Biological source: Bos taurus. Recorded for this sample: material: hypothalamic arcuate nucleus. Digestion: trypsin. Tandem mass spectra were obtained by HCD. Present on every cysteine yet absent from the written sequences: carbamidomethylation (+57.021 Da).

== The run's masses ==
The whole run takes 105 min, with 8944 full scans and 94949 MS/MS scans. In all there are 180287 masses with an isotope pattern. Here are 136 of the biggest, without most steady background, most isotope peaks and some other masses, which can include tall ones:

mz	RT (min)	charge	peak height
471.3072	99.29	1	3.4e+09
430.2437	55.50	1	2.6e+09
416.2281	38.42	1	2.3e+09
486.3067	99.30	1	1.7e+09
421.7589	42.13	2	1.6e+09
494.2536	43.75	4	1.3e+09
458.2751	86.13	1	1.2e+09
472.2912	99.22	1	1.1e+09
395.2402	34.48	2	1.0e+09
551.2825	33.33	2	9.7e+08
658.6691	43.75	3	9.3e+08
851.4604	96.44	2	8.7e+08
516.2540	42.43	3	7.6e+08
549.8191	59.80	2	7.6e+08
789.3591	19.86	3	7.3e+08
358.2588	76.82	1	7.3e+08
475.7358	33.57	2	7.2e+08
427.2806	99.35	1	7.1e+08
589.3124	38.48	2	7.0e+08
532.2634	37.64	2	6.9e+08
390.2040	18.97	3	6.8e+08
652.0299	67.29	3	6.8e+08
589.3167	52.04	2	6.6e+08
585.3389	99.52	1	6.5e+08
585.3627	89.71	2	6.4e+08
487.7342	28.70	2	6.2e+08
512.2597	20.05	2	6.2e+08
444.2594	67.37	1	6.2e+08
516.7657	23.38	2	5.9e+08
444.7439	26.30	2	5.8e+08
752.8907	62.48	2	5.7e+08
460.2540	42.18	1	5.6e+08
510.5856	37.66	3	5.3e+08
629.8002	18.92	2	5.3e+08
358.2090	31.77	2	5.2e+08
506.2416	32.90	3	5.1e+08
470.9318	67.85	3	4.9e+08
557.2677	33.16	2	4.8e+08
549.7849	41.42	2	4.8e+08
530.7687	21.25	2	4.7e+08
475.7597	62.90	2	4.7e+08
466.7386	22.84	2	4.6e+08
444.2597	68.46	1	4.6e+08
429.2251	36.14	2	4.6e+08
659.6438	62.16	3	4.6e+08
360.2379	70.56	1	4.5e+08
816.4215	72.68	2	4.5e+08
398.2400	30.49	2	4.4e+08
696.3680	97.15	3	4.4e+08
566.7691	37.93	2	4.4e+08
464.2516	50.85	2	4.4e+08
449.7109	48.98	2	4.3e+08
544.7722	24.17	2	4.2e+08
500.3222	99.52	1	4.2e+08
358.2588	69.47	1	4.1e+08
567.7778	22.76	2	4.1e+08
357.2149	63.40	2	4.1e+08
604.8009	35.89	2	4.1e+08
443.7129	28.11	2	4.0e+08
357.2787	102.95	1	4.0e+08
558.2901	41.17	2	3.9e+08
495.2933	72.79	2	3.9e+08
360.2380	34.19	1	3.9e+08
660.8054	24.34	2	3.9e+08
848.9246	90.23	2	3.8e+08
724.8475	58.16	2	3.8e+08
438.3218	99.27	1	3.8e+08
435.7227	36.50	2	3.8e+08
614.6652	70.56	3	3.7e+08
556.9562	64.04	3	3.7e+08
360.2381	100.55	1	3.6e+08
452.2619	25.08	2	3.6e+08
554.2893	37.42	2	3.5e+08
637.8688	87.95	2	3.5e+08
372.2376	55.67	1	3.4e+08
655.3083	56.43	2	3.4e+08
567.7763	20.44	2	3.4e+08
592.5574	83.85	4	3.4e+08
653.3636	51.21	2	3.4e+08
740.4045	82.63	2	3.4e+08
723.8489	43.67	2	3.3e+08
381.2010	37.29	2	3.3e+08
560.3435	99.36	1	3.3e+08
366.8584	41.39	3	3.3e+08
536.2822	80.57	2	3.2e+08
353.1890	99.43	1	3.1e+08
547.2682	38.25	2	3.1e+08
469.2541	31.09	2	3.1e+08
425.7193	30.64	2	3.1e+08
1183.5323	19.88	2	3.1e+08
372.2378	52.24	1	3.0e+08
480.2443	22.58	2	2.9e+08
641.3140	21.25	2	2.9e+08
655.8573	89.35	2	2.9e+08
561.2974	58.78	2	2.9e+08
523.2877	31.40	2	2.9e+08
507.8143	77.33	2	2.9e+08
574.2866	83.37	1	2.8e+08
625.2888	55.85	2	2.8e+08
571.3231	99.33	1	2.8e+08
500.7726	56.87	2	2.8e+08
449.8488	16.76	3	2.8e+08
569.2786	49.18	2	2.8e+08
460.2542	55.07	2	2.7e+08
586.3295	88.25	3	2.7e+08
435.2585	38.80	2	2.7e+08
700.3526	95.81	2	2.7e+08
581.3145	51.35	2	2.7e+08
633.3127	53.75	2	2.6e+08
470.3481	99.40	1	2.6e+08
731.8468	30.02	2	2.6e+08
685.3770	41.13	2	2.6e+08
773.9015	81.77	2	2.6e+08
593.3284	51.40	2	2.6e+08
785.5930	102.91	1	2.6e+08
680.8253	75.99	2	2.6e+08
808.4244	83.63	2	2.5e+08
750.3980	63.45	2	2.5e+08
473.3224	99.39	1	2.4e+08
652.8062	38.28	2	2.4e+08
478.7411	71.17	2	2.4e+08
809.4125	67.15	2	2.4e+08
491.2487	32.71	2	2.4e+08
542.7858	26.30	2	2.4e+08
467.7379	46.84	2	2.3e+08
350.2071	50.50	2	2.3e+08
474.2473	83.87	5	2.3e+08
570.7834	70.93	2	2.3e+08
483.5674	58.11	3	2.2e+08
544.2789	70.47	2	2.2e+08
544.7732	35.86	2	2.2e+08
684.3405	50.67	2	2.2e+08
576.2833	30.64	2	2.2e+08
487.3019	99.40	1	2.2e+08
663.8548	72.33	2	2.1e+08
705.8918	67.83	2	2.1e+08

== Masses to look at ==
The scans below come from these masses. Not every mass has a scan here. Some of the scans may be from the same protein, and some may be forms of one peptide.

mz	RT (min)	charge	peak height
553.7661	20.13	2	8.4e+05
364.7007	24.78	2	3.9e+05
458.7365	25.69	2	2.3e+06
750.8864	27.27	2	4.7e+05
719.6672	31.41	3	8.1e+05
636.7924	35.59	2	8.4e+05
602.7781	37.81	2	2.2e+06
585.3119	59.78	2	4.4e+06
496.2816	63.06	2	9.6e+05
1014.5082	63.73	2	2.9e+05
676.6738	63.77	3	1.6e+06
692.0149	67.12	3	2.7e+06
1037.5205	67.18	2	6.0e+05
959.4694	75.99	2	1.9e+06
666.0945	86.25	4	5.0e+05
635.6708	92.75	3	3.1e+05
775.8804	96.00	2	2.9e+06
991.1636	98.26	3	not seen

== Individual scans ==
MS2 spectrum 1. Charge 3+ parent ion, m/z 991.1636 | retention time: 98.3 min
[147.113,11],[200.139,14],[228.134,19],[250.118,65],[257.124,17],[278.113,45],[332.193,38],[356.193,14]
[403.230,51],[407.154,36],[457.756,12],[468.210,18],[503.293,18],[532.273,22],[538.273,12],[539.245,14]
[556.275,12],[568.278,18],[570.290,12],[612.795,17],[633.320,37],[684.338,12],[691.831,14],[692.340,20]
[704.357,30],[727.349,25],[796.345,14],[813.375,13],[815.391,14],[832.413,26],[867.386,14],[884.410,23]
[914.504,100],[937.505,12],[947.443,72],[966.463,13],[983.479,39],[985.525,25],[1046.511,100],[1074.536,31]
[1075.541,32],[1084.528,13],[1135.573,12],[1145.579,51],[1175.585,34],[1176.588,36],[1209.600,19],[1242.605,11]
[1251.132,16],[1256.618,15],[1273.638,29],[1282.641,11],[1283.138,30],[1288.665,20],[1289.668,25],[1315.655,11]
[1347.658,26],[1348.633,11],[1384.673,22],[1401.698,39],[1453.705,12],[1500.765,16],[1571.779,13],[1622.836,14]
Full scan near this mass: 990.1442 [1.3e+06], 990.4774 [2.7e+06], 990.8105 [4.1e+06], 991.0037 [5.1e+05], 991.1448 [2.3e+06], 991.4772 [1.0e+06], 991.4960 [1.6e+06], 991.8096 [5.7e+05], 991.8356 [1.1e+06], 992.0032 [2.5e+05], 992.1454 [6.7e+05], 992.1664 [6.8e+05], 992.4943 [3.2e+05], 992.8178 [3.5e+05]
Best candidate: QVEGAAQEAVTSAGTAVQQVVDQATEAGQK
Assignment confidence: very high, 99%
From: Adiposis regulatory factor (ADIRF, Q2NKR5)
Explained peaks: 1046.51 -> y10, 947.44 -> y9, 1145.58 -> y11, 403.23 -> y4, 983.48 -> b10, 1401.70 -> y13, 332.19 -> y3, 633.32 -> y6, 704.36 -> y7, 1273.64 -> y12, 832.41 -> y8, 884.41 -> b9, 1384.67 -> y13-NH3, 532.27 -> y5, 692.34 -> y13-H2O 2+, 228.13 -> b2, 468.21 -> b5-NH3, 257.12 -> internal-QQ, 1500.77 -> y14, 1256.62 -> y12-NH3, 539.25 -> b6-NH3, 815.39 -> y8-NH3, 796.35 -> b8-NH3, 200.14 -> a2, 356.19 -> internal-VQQ, 867.39 -> b9-NH3, 813.38 -> b8, 1084.53 -> b11, 556.28 -> b6, 1135.57 -> y23-H2O 2+, 147.11 -> y1, 1242.61 -> b13

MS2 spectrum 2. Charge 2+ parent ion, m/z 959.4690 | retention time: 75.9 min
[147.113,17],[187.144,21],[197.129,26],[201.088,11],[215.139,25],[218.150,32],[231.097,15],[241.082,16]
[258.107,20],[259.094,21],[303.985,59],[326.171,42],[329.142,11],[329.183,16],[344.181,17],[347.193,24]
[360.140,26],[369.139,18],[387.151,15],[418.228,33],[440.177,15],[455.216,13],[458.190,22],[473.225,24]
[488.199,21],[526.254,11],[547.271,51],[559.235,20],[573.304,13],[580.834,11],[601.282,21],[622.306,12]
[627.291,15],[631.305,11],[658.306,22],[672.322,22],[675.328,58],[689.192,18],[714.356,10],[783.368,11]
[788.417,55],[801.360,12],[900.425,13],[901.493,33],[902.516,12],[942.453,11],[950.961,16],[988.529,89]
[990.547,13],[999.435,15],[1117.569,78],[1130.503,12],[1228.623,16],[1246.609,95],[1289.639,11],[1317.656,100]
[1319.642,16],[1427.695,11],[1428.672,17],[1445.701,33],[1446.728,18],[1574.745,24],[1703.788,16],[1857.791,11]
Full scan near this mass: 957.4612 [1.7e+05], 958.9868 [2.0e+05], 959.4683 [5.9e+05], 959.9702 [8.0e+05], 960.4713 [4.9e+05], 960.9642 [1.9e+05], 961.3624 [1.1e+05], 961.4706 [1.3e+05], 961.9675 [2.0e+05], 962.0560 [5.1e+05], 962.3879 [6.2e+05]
Best candidate: ITEEQAEESLLQEAEAK
Assignment confidence: very high, 99%
From: Agouti-related protein (AGRP, P56413)
Explained peaks: 1317.66 -> y12, 1246.61 -> y11, 988.53 -> y9, 1117.57 -> y10, 675.33 -> y6, 788.42 -> y7, 547.27 -> y5, 326.17 -> b3-H2O, 1445.70 -> y13, 901.49 -> y8, 418.23 -> y4, 218.15 -> y2, 360.14 -> internal-TEE, 197.13 -> b2-H2O, 215.14 -> b2, 473.23 -> b4, 347.19 -> y3, 1574.75 -> y14, 672.32 -> b6, 658.31 -> y6-NH3, 458.19 -> internal-EEQA, 488.20 -> internal-TEEQ, 259.09 -> internal-EE, 601.28 -> b5, 187.14 -> a2, 258.11 -> internal-EQ, 369.14 -> internal-EEQ-H2O, 147.11 -> y1, 344.18 -> b3, 1428.67 -> y13-NH3, 950.96 -> p-NH3 2+, 329.18 -> y3-H2O, 1228.62 -> y11-H2O, 1703.79 -> y15, 241.08 -> internal-EE-H2O, 231.10 -> internal-TE, 999.44 -> b9-H2O, 387.15 -> internal-EEQ, 455.22 -> b4-H2O, 1130.50 -> b10, 801.36 -> b7, 329.14 -> internal-EQA, 1427.70 -> y13-H2O, 201.09 -> internal-AE, 714.36 -> y13-H2O 2+

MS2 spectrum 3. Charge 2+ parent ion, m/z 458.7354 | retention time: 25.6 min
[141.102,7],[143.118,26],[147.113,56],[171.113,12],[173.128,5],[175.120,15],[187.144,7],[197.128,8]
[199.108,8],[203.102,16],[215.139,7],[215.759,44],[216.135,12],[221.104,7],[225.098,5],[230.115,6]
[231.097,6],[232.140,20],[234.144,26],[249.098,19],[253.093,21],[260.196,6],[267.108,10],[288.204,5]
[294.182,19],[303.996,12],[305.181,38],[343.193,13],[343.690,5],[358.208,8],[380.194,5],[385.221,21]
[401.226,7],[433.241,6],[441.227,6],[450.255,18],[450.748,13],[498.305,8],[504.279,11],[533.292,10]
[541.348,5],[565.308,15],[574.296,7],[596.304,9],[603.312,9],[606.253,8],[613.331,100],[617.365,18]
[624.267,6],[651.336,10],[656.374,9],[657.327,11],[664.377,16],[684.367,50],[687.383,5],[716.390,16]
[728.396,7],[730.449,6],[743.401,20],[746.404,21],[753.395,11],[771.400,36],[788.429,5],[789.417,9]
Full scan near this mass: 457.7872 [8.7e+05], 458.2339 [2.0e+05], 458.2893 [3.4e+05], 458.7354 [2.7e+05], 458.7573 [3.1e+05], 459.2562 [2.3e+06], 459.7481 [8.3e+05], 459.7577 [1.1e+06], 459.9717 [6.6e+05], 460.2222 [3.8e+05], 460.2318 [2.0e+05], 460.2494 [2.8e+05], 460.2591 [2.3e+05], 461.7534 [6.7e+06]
Best candidate: none found

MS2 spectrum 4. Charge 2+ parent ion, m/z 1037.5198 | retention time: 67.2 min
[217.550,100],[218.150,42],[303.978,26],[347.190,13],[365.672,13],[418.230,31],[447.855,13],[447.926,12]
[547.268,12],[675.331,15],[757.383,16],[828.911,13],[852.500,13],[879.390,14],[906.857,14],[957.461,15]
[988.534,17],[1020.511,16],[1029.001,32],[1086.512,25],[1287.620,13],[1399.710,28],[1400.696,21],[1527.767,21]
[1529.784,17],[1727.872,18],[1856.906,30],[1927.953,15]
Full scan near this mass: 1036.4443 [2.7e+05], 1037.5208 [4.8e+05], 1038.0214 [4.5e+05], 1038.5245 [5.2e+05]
Relative to scan 2, the neutral mass is about 156.10 Da heavier. Shared peaks include that scan's y2, y3, y4, y5, y6 and y9. Shifted by that mass: that scan's b5 to 757.38 (b6 here), b7 to 957.46 (b8 here).
Best candidate: RITEEQAEESLLQEAEAK
Assignment confidence: very high, 99%
From: Agouti-related protein (AGRP, P56413)
Explained peaks: 218.15 -> y2, 1029.00 -> p-NH3 2+, 418.23 -> y4, 1856.91 -> b16, 1399.71 -> b12, 1086.51 -> b9, 1527.77 -> b13, 1727.87 -> b15, 988.53 -> y9, 757.38 -> b6, 675.33 -> y6, 957.46 -> b8, 1927.95 -> b17, 347.19 -> y3, 828.91 -> b14 2+, 547.27 -> y5

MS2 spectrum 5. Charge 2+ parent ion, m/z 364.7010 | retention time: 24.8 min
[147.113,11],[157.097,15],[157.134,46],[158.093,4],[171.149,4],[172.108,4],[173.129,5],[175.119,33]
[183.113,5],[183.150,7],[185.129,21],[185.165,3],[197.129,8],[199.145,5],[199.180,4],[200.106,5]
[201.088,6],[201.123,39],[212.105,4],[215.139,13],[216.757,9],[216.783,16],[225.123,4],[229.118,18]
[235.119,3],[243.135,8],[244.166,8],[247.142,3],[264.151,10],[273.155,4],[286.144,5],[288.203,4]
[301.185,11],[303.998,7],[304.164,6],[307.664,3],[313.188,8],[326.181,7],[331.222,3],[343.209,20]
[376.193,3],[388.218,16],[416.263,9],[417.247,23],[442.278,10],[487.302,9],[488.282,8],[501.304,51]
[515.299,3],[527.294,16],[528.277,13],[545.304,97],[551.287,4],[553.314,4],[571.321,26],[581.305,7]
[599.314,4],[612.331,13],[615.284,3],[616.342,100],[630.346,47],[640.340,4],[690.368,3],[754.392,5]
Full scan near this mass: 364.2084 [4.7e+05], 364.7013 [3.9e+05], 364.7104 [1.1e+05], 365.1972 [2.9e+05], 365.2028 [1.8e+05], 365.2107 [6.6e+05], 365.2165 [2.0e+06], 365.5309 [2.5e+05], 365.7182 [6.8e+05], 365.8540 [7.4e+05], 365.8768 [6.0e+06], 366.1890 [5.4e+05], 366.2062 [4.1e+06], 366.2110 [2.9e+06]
Best candidate: none found

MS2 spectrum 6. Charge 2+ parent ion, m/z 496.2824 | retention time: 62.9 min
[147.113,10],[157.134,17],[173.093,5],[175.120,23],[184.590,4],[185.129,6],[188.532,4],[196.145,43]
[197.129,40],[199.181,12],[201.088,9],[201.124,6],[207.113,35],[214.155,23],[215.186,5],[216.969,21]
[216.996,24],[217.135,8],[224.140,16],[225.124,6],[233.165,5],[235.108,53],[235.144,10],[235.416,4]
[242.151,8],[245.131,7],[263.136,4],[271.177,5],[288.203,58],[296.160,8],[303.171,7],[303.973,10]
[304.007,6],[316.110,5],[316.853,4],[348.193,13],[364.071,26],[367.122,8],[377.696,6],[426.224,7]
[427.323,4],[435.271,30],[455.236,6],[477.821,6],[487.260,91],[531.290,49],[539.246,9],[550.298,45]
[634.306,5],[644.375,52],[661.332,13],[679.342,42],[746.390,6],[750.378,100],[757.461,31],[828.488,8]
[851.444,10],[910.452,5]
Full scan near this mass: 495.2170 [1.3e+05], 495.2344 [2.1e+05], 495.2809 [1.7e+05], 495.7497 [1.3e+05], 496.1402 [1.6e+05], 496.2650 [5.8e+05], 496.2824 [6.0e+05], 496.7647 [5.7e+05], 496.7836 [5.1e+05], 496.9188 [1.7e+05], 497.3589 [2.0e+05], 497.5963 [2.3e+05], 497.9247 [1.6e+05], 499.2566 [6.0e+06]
Best candidate: YAIIGADLR
Assignment confidence: very high, 99%
From: Leucine carboxyl methyltransferase 1 (LCMT1, Q3T0H0)
Explained peaks: 288.20 -> y2, 235.11 -> b2, 644.38 -> y6, 531.29 -> y5, 207.11 -> a2, 757.46 -> y7, 175.12 -> y1, 348.19 -> b3, 828.49 -> y8, 271.18 -> y2-NH3
Another precursor seems to contribute: QLAEDFLR [z=2] - 242.15 -> b2, 435.27 -> y3, 550.30 -> y4, 679.34 -> y5, 750.38 -> y6

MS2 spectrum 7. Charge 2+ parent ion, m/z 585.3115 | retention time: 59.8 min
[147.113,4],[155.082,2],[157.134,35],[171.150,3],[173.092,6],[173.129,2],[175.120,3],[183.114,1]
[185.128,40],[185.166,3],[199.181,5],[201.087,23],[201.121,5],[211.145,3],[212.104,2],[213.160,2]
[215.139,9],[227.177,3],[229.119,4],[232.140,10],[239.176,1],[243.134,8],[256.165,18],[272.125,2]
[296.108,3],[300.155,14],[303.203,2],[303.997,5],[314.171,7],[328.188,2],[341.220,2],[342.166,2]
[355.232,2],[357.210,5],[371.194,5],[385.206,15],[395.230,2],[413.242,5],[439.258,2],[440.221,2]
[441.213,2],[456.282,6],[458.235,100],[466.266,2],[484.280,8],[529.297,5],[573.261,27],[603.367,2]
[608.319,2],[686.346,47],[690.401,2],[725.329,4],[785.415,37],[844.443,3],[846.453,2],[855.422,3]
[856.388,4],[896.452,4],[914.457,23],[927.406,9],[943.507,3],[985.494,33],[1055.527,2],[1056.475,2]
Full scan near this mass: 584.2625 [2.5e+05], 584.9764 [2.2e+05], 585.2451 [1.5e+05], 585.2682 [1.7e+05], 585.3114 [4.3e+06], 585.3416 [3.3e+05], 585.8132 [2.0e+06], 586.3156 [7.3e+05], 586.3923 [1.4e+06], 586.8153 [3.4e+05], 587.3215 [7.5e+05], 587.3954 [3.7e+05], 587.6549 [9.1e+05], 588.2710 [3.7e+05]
Best candidate: ALAEVLDPEGR
Assignment confidence: very high, 99%
From: Agouti-related protein (AGRP, P56413)
Explained peaks: 458.24 -> y4, 686.35 -> y6, 185.13 -> b2, 785.42 -> y7, 157.13 -> a2, 985.49 -> y9, 573.26 -> y5, 201.09 -> internal-AE, 914.46 -> y8, 256.17 -> b3, 385.21 -> b4, 300.16 -> internal-AEV, 232.14 -> y2, 484.28 -> b5, 314.17 -> internal-LAE, 456.28 -> a5, 173.09 -> internal-AE-CO, 201.12 -> internal-EV-CO, 357.21 -> a4, 413.24 -> internal-LAEV, 896.45 -> y8-H2O, 229.12 -> internal-EV, 175.12 -> y1, 185.17 -> internal-VL-CO, 441.21 -> y4-NH3, 213.16 -> internal-VL, 440.22 -> y4-H2O, 466.27 -> b5-H2O, 328.19 -> internal-VLD

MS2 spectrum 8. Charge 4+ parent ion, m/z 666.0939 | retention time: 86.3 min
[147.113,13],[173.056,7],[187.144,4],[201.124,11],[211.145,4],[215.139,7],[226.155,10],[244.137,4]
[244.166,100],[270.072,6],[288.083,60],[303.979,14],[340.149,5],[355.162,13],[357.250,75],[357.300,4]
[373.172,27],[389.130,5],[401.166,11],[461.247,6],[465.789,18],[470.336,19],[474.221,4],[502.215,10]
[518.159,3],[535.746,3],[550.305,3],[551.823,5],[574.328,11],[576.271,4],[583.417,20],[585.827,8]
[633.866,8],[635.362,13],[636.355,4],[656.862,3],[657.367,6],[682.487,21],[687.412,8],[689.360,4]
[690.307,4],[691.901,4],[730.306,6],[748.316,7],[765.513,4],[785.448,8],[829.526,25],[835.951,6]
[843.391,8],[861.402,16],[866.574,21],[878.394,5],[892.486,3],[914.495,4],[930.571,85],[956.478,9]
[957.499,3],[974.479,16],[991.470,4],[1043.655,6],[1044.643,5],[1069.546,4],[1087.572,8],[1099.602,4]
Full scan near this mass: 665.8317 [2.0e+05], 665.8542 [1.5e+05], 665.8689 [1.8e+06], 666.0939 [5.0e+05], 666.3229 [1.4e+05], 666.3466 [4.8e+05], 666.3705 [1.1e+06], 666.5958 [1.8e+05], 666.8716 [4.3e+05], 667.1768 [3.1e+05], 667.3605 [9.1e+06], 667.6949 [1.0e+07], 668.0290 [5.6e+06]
Best candidate: SKEEAFDAICQLVAGKEPANVGVTK
Assignment confidence: high, 90%
From: Tubulin polymerization-promoting protein family member 3 (TPPP3, Q3ZCC8)
Explained peaks: 147.11 -> y1, 635.36 -> y13 2+, 785.45 -> y8, 585.83 -> y12 2+, 835.95 -> y16 2+, 878.39 -> b8, 914.50 -> y9, 691.90 -> y14 2+, 474.22 -> b4, 991.47 -> b9, 1099.60 -> y11, 892.49 -> y17 2+, 550.31 -> y11 2+
Another precursor seems to contribute: GDDITM(ox)VLILPK [z=2] - 173.06 -> b2, 244.17 -> y2, 288.08 -> b3, 357.25 -> y3, 401.17 -> b4, 470.34 -> y4, 502.22 -> b5, 583.42 -> y5, 682.49 -> y6, 748.32 -> b7, 829.53 -> y7, 861.40 -> b8, 930.57 -> y8, 974.48 -> b9, 1043.66 -> y9, 1087.57 -> b10

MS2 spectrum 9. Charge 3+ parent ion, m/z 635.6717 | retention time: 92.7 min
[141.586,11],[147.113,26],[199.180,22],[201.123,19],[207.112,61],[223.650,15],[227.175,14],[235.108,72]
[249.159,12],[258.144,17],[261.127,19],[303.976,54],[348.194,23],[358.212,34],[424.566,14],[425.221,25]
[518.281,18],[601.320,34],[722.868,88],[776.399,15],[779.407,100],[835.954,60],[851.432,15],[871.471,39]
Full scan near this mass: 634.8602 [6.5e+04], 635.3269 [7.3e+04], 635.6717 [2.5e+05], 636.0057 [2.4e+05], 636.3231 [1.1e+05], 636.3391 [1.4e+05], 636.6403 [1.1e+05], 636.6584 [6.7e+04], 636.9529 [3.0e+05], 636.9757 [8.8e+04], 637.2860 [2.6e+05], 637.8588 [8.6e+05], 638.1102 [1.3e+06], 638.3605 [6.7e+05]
Best candidate: YAIIGADLRDIADLEEK
Assignment confidence: high, 90%
From: Leucine carboxyl methyltransferase 1 (LCMT1, Q3T0H0)
Explained peaks: 779.41 -> y14 2+, 722.87 -> y13 2+, 235.11 -> b2, 207.11 -> a2, 835.95 -> y15 2+, 871.47 -> y16 2+, 601.32 -> y10 2+, 147.11 -> y1, 348.19 -> b3, 199.18 -> internal-II-CO, 518.28 -> y4, 258.14 -> y2-H2O, 227.18 -> internal-II

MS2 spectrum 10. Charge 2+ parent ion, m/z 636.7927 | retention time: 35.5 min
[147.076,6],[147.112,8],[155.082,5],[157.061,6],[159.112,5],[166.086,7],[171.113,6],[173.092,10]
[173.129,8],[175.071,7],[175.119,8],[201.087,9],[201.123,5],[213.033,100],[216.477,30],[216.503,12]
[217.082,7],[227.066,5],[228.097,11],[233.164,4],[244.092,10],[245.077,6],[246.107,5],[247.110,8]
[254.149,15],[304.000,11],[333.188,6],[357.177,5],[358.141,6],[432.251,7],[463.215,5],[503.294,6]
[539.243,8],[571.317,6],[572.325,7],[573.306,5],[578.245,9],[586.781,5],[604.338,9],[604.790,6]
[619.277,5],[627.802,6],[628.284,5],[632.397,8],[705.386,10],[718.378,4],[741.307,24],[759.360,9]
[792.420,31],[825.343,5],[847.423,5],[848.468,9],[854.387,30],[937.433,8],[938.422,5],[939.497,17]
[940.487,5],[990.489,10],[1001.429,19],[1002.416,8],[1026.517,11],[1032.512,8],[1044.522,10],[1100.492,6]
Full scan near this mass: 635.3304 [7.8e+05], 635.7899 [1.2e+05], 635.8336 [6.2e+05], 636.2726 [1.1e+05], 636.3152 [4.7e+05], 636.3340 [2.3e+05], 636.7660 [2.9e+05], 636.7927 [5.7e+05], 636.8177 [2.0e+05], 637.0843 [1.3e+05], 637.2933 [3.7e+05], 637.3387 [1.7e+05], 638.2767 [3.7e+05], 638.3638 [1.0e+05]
Best candidate: ATVM(ox)LYDDSNK
Assignment confidence: very high, 99%
From: Vasodilator-stimulated phosphoprotein (VASP, Q2TA49)
Explained peaks: 854.39 -> y7, 741.31 -> y6, 1001.43 -> y8, 254.15 -> b3-H2O, 173.09 -> b2, 578.25 -> y5, 937.43 -> y8-CH4SO, 147.11 -> y1, 604.79 -> p-CH4SO 2+, 1100.49 -> y9, 628.28 -> p-NH3 2+, 463.22 -> y4, 155.08 -> b2-H2O
Another precursor seems to contribute: SSASFSTTAVSAR [z=2] - 175.07 -> b2, 175.12 -> y1, 246.11 -> b3, 333.19 -> y3, 503.29 -> y5, 604.34 -> y6, 705.39 -> y7, 792.42 -> y8, 1026.52 -> y10

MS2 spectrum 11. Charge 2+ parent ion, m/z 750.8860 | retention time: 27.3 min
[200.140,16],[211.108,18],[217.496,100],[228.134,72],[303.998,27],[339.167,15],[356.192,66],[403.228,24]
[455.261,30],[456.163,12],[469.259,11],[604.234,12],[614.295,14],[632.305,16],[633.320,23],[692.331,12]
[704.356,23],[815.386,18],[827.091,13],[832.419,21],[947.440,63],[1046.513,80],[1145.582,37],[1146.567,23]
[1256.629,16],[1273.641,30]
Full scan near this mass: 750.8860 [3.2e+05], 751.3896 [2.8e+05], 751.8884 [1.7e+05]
Compared with scan 1, the neutral mass is about 1470.71 Da lighter. Recurring here: scan 1's y4, y6, y7, y8, y9, y10, y11 and y12.
Best candidate: VQQVVDQATEAGQK
Assignment confidence: very high, 99%
From: Adiposis regulatory factor (ADIRF, Q2NKR5)
Explained peaks: 1046.51 -> y10, 228.13 -> b2, 356.19 -> b3, 947.44 -> y9, 1145.58 -> y11, 1273.64 -> y12, 455.26 -> b4, 403.23 -> y4, 704.36 -> y7, 633.32 -> y6, 832.42 -> y8, 211.11 -> b2-NH3, 815.39 -> y8-NH3, 200.14 -> a2, 339.17 -> b3-NH3

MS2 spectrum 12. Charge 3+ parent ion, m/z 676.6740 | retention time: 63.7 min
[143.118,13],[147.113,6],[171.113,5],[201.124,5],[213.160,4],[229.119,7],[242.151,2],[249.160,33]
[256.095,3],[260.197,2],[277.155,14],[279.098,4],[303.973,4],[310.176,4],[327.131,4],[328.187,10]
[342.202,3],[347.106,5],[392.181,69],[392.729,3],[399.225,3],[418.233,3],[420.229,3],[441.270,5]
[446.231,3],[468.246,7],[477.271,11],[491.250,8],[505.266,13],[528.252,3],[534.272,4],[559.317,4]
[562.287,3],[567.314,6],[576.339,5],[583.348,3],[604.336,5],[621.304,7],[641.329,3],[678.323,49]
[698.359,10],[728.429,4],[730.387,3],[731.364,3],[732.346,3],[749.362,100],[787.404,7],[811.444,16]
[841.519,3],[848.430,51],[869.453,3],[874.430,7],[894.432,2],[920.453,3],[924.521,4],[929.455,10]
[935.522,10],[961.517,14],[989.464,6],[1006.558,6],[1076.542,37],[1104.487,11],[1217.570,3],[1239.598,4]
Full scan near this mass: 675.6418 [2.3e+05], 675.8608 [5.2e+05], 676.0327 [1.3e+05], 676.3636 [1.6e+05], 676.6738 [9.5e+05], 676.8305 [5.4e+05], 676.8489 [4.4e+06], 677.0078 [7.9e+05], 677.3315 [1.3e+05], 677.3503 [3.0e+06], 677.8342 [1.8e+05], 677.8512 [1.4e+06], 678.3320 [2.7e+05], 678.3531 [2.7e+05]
Best candidate: GIAGRQDILDDSGYVSAYK
Assignment confidence: very high, 99%
From: Tubulin polymerization-promoting protein family member 3 (TPPP3, Q3ZCC8)
Explained peaks: 811.44 -> b8, 143.12 -> a2, 1104.49 -> y10, 698.36 -> b7, 929.46 -> y17 2+, 468.25 -> y4, 874.43 -> y8, 787.40 -> y7, 147.11 -> y1, 989.46 -> y9, 567.31 -> y5, 171.11 -> b2, 310.18 -> y2, 924.52 -> b9, 920.45 -> y17-H2O 2+, 1217.57 -> y11, 242.15 -> b3

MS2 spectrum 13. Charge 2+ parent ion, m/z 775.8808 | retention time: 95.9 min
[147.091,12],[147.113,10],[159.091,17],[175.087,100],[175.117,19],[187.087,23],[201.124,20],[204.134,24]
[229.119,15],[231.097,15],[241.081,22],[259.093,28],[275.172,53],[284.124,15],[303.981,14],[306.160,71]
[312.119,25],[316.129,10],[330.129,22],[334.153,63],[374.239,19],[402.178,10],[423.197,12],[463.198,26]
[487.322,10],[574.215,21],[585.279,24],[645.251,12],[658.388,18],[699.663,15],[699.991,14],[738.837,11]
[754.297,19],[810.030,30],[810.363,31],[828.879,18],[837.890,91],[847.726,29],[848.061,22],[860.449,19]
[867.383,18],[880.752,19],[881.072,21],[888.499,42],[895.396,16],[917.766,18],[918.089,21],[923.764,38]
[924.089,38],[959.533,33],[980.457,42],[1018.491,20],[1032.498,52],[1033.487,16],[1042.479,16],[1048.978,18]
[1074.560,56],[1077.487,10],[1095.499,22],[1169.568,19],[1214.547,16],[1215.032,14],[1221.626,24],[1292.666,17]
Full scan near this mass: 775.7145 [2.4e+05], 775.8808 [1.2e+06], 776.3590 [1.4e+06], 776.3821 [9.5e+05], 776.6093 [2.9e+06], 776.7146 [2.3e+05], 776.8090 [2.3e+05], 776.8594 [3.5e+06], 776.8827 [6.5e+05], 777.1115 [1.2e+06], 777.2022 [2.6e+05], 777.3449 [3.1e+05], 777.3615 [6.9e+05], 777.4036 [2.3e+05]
Best candidate: EEAFDAICQLVAGK
Assignment confidence: very high, 99%
From: Tubulin polymerization-promoting protein family member 3 (TPPP3, Q3ZCC8)
Explained peaks: 1074.56 -> y10, 275.17 -> y3, 888.50 -> y8, 959.53 -> y9, 259.09 -> b2, 312.12 -> b3-H2O, 204.13 -> y2, 1221.63 -> y11, 330.13 -> b3, 241.08 -> b2-H2O, 574.22 -> b5-H2O, 374.24 -> y4, 1292.67 -> y12, 231.10 -> a2, 645.25 -> b6-H2O, 402.18 -> internal-ICQ, 147.11 -> y1, 487.32 -> y5
Another precursor seems to contribute: FWEVISDEHGIDPTGSYHGDSDLQLER [z=4] - 175.12 -> y1, 334.15 -> b2, 463.20 -> b3, 658.39 -> y5, 860.45 -> y7, 1032.50 -> y9

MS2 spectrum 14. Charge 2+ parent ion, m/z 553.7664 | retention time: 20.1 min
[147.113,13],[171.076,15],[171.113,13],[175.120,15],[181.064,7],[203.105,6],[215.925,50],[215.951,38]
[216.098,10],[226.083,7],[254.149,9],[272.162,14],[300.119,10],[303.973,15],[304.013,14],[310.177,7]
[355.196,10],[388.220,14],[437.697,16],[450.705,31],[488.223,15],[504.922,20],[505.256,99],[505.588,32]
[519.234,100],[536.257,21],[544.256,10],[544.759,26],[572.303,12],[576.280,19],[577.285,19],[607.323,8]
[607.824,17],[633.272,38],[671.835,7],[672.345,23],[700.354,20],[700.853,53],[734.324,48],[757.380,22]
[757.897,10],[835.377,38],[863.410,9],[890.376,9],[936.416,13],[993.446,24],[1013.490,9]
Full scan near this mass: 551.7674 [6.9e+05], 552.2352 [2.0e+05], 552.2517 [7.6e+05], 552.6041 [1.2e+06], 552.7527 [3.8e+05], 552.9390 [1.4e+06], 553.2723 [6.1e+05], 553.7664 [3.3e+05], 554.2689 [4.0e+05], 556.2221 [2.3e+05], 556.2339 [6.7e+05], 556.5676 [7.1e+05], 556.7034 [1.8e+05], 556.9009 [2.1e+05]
Best candidate: LGTTTNPCSR
Assignment confidence: very high, 99%
From: Agouti-related protein (AGRP, P56413)
Explained peaks: 519.23 -> y4, 734.32 -> y6, 633.27 -> y5, 835.38 -> y7, 544.76 -> p-H2O 2+, 993.45 -> y9, 488.22 -> y9-H2O 2+, 175.12 -> y1, 272.16 -> b3, 171.11 -> b2, 936.42 -> y8, 355.20 -> b4-H2O, 254.15 -> b3-H2O

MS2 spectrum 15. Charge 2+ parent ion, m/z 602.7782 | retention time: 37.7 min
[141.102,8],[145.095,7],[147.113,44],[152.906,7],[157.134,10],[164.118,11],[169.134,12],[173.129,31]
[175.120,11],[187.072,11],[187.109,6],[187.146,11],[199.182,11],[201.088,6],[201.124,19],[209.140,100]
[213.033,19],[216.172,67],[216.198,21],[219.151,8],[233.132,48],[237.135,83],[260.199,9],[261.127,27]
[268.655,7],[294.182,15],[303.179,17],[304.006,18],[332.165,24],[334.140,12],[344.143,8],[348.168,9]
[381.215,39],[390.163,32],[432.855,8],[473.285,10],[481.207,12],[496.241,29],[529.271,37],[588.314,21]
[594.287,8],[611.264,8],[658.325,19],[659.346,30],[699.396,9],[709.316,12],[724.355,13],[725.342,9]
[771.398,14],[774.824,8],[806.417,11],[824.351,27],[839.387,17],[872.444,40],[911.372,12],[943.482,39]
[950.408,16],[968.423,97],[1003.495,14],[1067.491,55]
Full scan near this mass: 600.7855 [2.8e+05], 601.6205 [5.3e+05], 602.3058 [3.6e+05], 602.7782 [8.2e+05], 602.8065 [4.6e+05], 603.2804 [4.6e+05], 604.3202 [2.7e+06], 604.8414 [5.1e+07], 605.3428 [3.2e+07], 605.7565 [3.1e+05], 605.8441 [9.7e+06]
Best candidate: HVEDLDDSFK
Assignment confidence: very high, 99%
From: Protein disulfide-isomerase TMX3 (TMX3, A0AAF6DLF6)
Explained peaks: 209.14 -> a2, 968.42 -> y8, 237.14 -> b2, 1067.49 -> y9, 147.11 -> y1, 381.22 -> y3, 496.24 -> y4, 824.35 -> b7, 839.39 -> y7, 950.41 -> y8-H2O, 294.18 -> y2, 724.36 -> y6, 911.37 -> b8, 481.21 -> b4, 709.32 -> b6, 348.17 -> b3-H2O, 611.26 -> y5, 594.29 -> b5

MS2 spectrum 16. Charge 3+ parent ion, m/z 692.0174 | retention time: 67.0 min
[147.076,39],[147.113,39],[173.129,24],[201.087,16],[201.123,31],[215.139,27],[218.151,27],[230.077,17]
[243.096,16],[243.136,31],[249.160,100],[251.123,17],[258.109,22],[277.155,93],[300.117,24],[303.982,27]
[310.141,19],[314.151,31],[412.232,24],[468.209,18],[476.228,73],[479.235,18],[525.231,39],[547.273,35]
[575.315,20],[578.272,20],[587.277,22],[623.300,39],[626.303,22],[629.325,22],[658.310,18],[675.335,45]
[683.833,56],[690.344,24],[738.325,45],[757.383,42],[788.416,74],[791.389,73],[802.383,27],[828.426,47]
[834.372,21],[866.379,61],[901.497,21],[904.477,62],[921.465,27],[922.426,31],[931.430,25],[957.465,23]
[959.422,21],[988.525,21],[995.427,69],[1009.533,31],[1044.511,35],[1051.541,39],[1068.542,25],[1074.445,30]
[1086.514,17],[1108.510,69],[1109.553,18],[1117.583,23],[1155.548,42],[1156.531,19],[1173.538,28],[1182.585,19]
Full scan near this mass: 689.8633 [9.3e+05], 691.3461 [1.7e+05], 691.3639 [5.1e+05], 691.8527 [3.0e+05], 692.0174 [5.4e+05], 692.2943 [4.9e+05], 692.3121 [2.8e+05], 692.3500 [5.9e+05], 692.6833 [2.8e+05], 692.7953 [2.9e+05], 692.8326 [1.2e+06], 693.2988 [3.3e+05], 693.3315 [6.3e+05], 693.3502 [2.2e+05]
Same neutral mass as scan 4, at another charge and at about the same time. Shared peaks include scan 4's b6, b8, b9, y2, y5, y6 and y9.
Best candidate: RITEEQAEESLLQEAEAK
Assignment confidence: very high, 99%
From: Agouti-related protein (AGRP, P56413)
Explained peaks: 788.42 -> y7, 828.43 -> b7, 675.34 -> y6, 1155.55 -> b10-H2O, 757.38 -> b6, 147.11 -> y1, 547.27 -> y5, 201.12 -> y2-NH3, 1173.54 -> b10, 218.15 -> y2, 957.47 -> b8, 1117.58 -> y10, 629.33 -> b5, 587.28 -> b10 2+, 988.53 -> y9, 901.50 -> y8, 578.27 -> b10-H2O 2+, 1156.53 -> b10-NH3, 658.31 -> y6-NH3, 479.24 -> b8 2+, 1086.51 -> b9
Another precursor seems to contribute: YLLEQDFPGM(ox)R [z=2] - 277.16 -> b2, 476.23 -> y4, 623.30 -> y5, 738.33 -> y6, 866.38 -> y7, 995.43 -> y8, 1108.51 -> y9

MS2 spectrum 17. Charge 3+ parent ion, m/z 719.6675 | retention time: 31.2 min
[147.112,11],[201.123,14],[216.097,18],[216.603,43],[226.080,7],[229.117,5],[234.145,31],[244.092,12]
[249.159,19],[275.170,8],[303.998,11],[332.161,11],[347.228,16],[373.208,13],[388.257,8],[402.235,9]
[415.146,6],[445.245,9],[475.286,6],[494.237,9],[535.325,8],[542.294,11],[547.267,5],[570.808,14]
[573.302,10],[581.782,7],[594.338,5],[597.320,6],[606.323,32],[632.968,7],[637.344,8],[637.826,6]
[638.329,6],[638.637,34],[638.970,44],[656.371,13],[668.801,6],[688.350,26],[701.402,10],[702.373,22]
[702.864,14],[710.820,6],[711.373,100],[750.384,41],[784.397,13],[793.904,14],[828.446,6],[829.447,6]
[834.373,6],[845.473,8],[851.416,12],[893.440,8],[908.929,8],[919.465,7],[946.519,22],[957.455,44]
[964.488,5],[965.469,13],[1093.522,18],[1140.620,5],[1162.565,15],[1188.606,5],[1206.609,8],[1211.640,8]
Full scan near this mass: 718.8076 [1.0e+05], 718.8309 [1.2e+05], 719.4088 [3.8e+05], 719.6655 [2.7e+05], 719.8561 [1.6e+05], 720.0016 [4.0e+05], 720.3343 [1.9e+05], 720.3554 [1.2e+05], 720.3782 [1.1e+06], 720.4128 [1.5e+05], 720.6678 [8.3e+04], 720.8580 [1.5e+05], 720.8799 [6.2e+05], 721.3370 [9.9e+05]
Best candidate: NEPDDSPEPAERPEPPQPR
Assignment confidence: high, 90%
From: Protein disulfide-isomerase TMX3 (TMX3, A0AAF6DLF6)
Explained peaks: 957.46 -> y17 2+, 638.97 -> y17 3+ isotope, 750.38 -> y13 2+, 638.64 -> y17 3+, 216.10 -> a2, 793.90 -> y14 2+, 851.42 -> y15 2+, 244.09 -> b2, 908.93 -> y16 2+, 637.34 -> y11 2+, 226.08 -> b2-H2O, 594.34 -> y5

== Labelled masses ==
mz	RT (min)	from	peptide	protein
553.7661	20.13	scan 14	LGTTTNPCSR	AGRP
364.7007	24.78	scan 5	not assigned	-
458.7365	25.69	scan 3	not assigned	-
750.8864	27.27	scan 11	VQQVVDQATEAGQK	ADIRF
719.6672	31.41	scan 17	NEPDDSPEPAERPEPPQPR	TMX3
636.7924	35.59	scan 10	ATVM(ox)LYDDSNK	VASP
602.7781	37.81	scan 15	HVEDLDDSFK	TMX3
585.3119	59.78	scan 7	ALAEVLDPEGR	AGRP
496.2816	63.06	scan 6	YAIIGADLR	LCMT1
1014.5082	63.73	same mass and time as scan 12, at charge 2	GIAGRQDILDDSGYVSAYK	TPPP3
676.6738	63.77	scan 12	GIAGRQDILDDSGYVSAYK	TPPP3
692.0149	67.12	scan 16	RITEEQAEESLLQEAEAK	AGRP
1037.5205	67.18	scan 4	RITEEQAEESLLQEAEAK	AGRP
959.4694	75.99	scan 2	ITEEQAEESLLQEAEAK	AGRP
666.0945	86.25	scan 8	SKEEAFDAICQLVAGKEPANVGVTK	TPPP3
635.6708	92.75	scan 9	YAIIGADLRDIADLEEK	LCMT1
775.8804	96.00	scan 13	EEAFDAICQLVAGK	TPPP3
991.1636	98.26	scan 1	QVEGAAQEAVTSAGTAVQQVVDQATEAGQK	ADIRF

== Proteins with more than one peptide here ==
- Scans 1 and 11: 2 peptides of Adiposis regulatory factor (ADIRF, Q2NKR5). These scans cover residues 12-41 of its 76 residues.
- Scans 2, 4, 7, 14 and 16: 4 peptides of Agouti-related protein (AGRP, P56413). These scans cover residues 53-81 and 124-133 of its 134 residues.
- Scans 6 and 9: 2 peptides of Leucine carboxyl methyltransferase 1 (LCMT1, Q3T0H0). These scans cover residues 163-179 of its 332 residues.
- Scans 8, 12 and 13: 3 peptides of Tubulin polymerization-promoting protein family member 3 (TPPP3, Q3ZCC8). These scans cover residues 91-115 and 147-165 of its 176 residues.
- Scans 15 and 17: 2 peptides of Protein disulfide-isomerase TMX3 (TMX3, A0AAF6DLF6). These scans cover residues 27-36 and 422-440 of its 461 residues.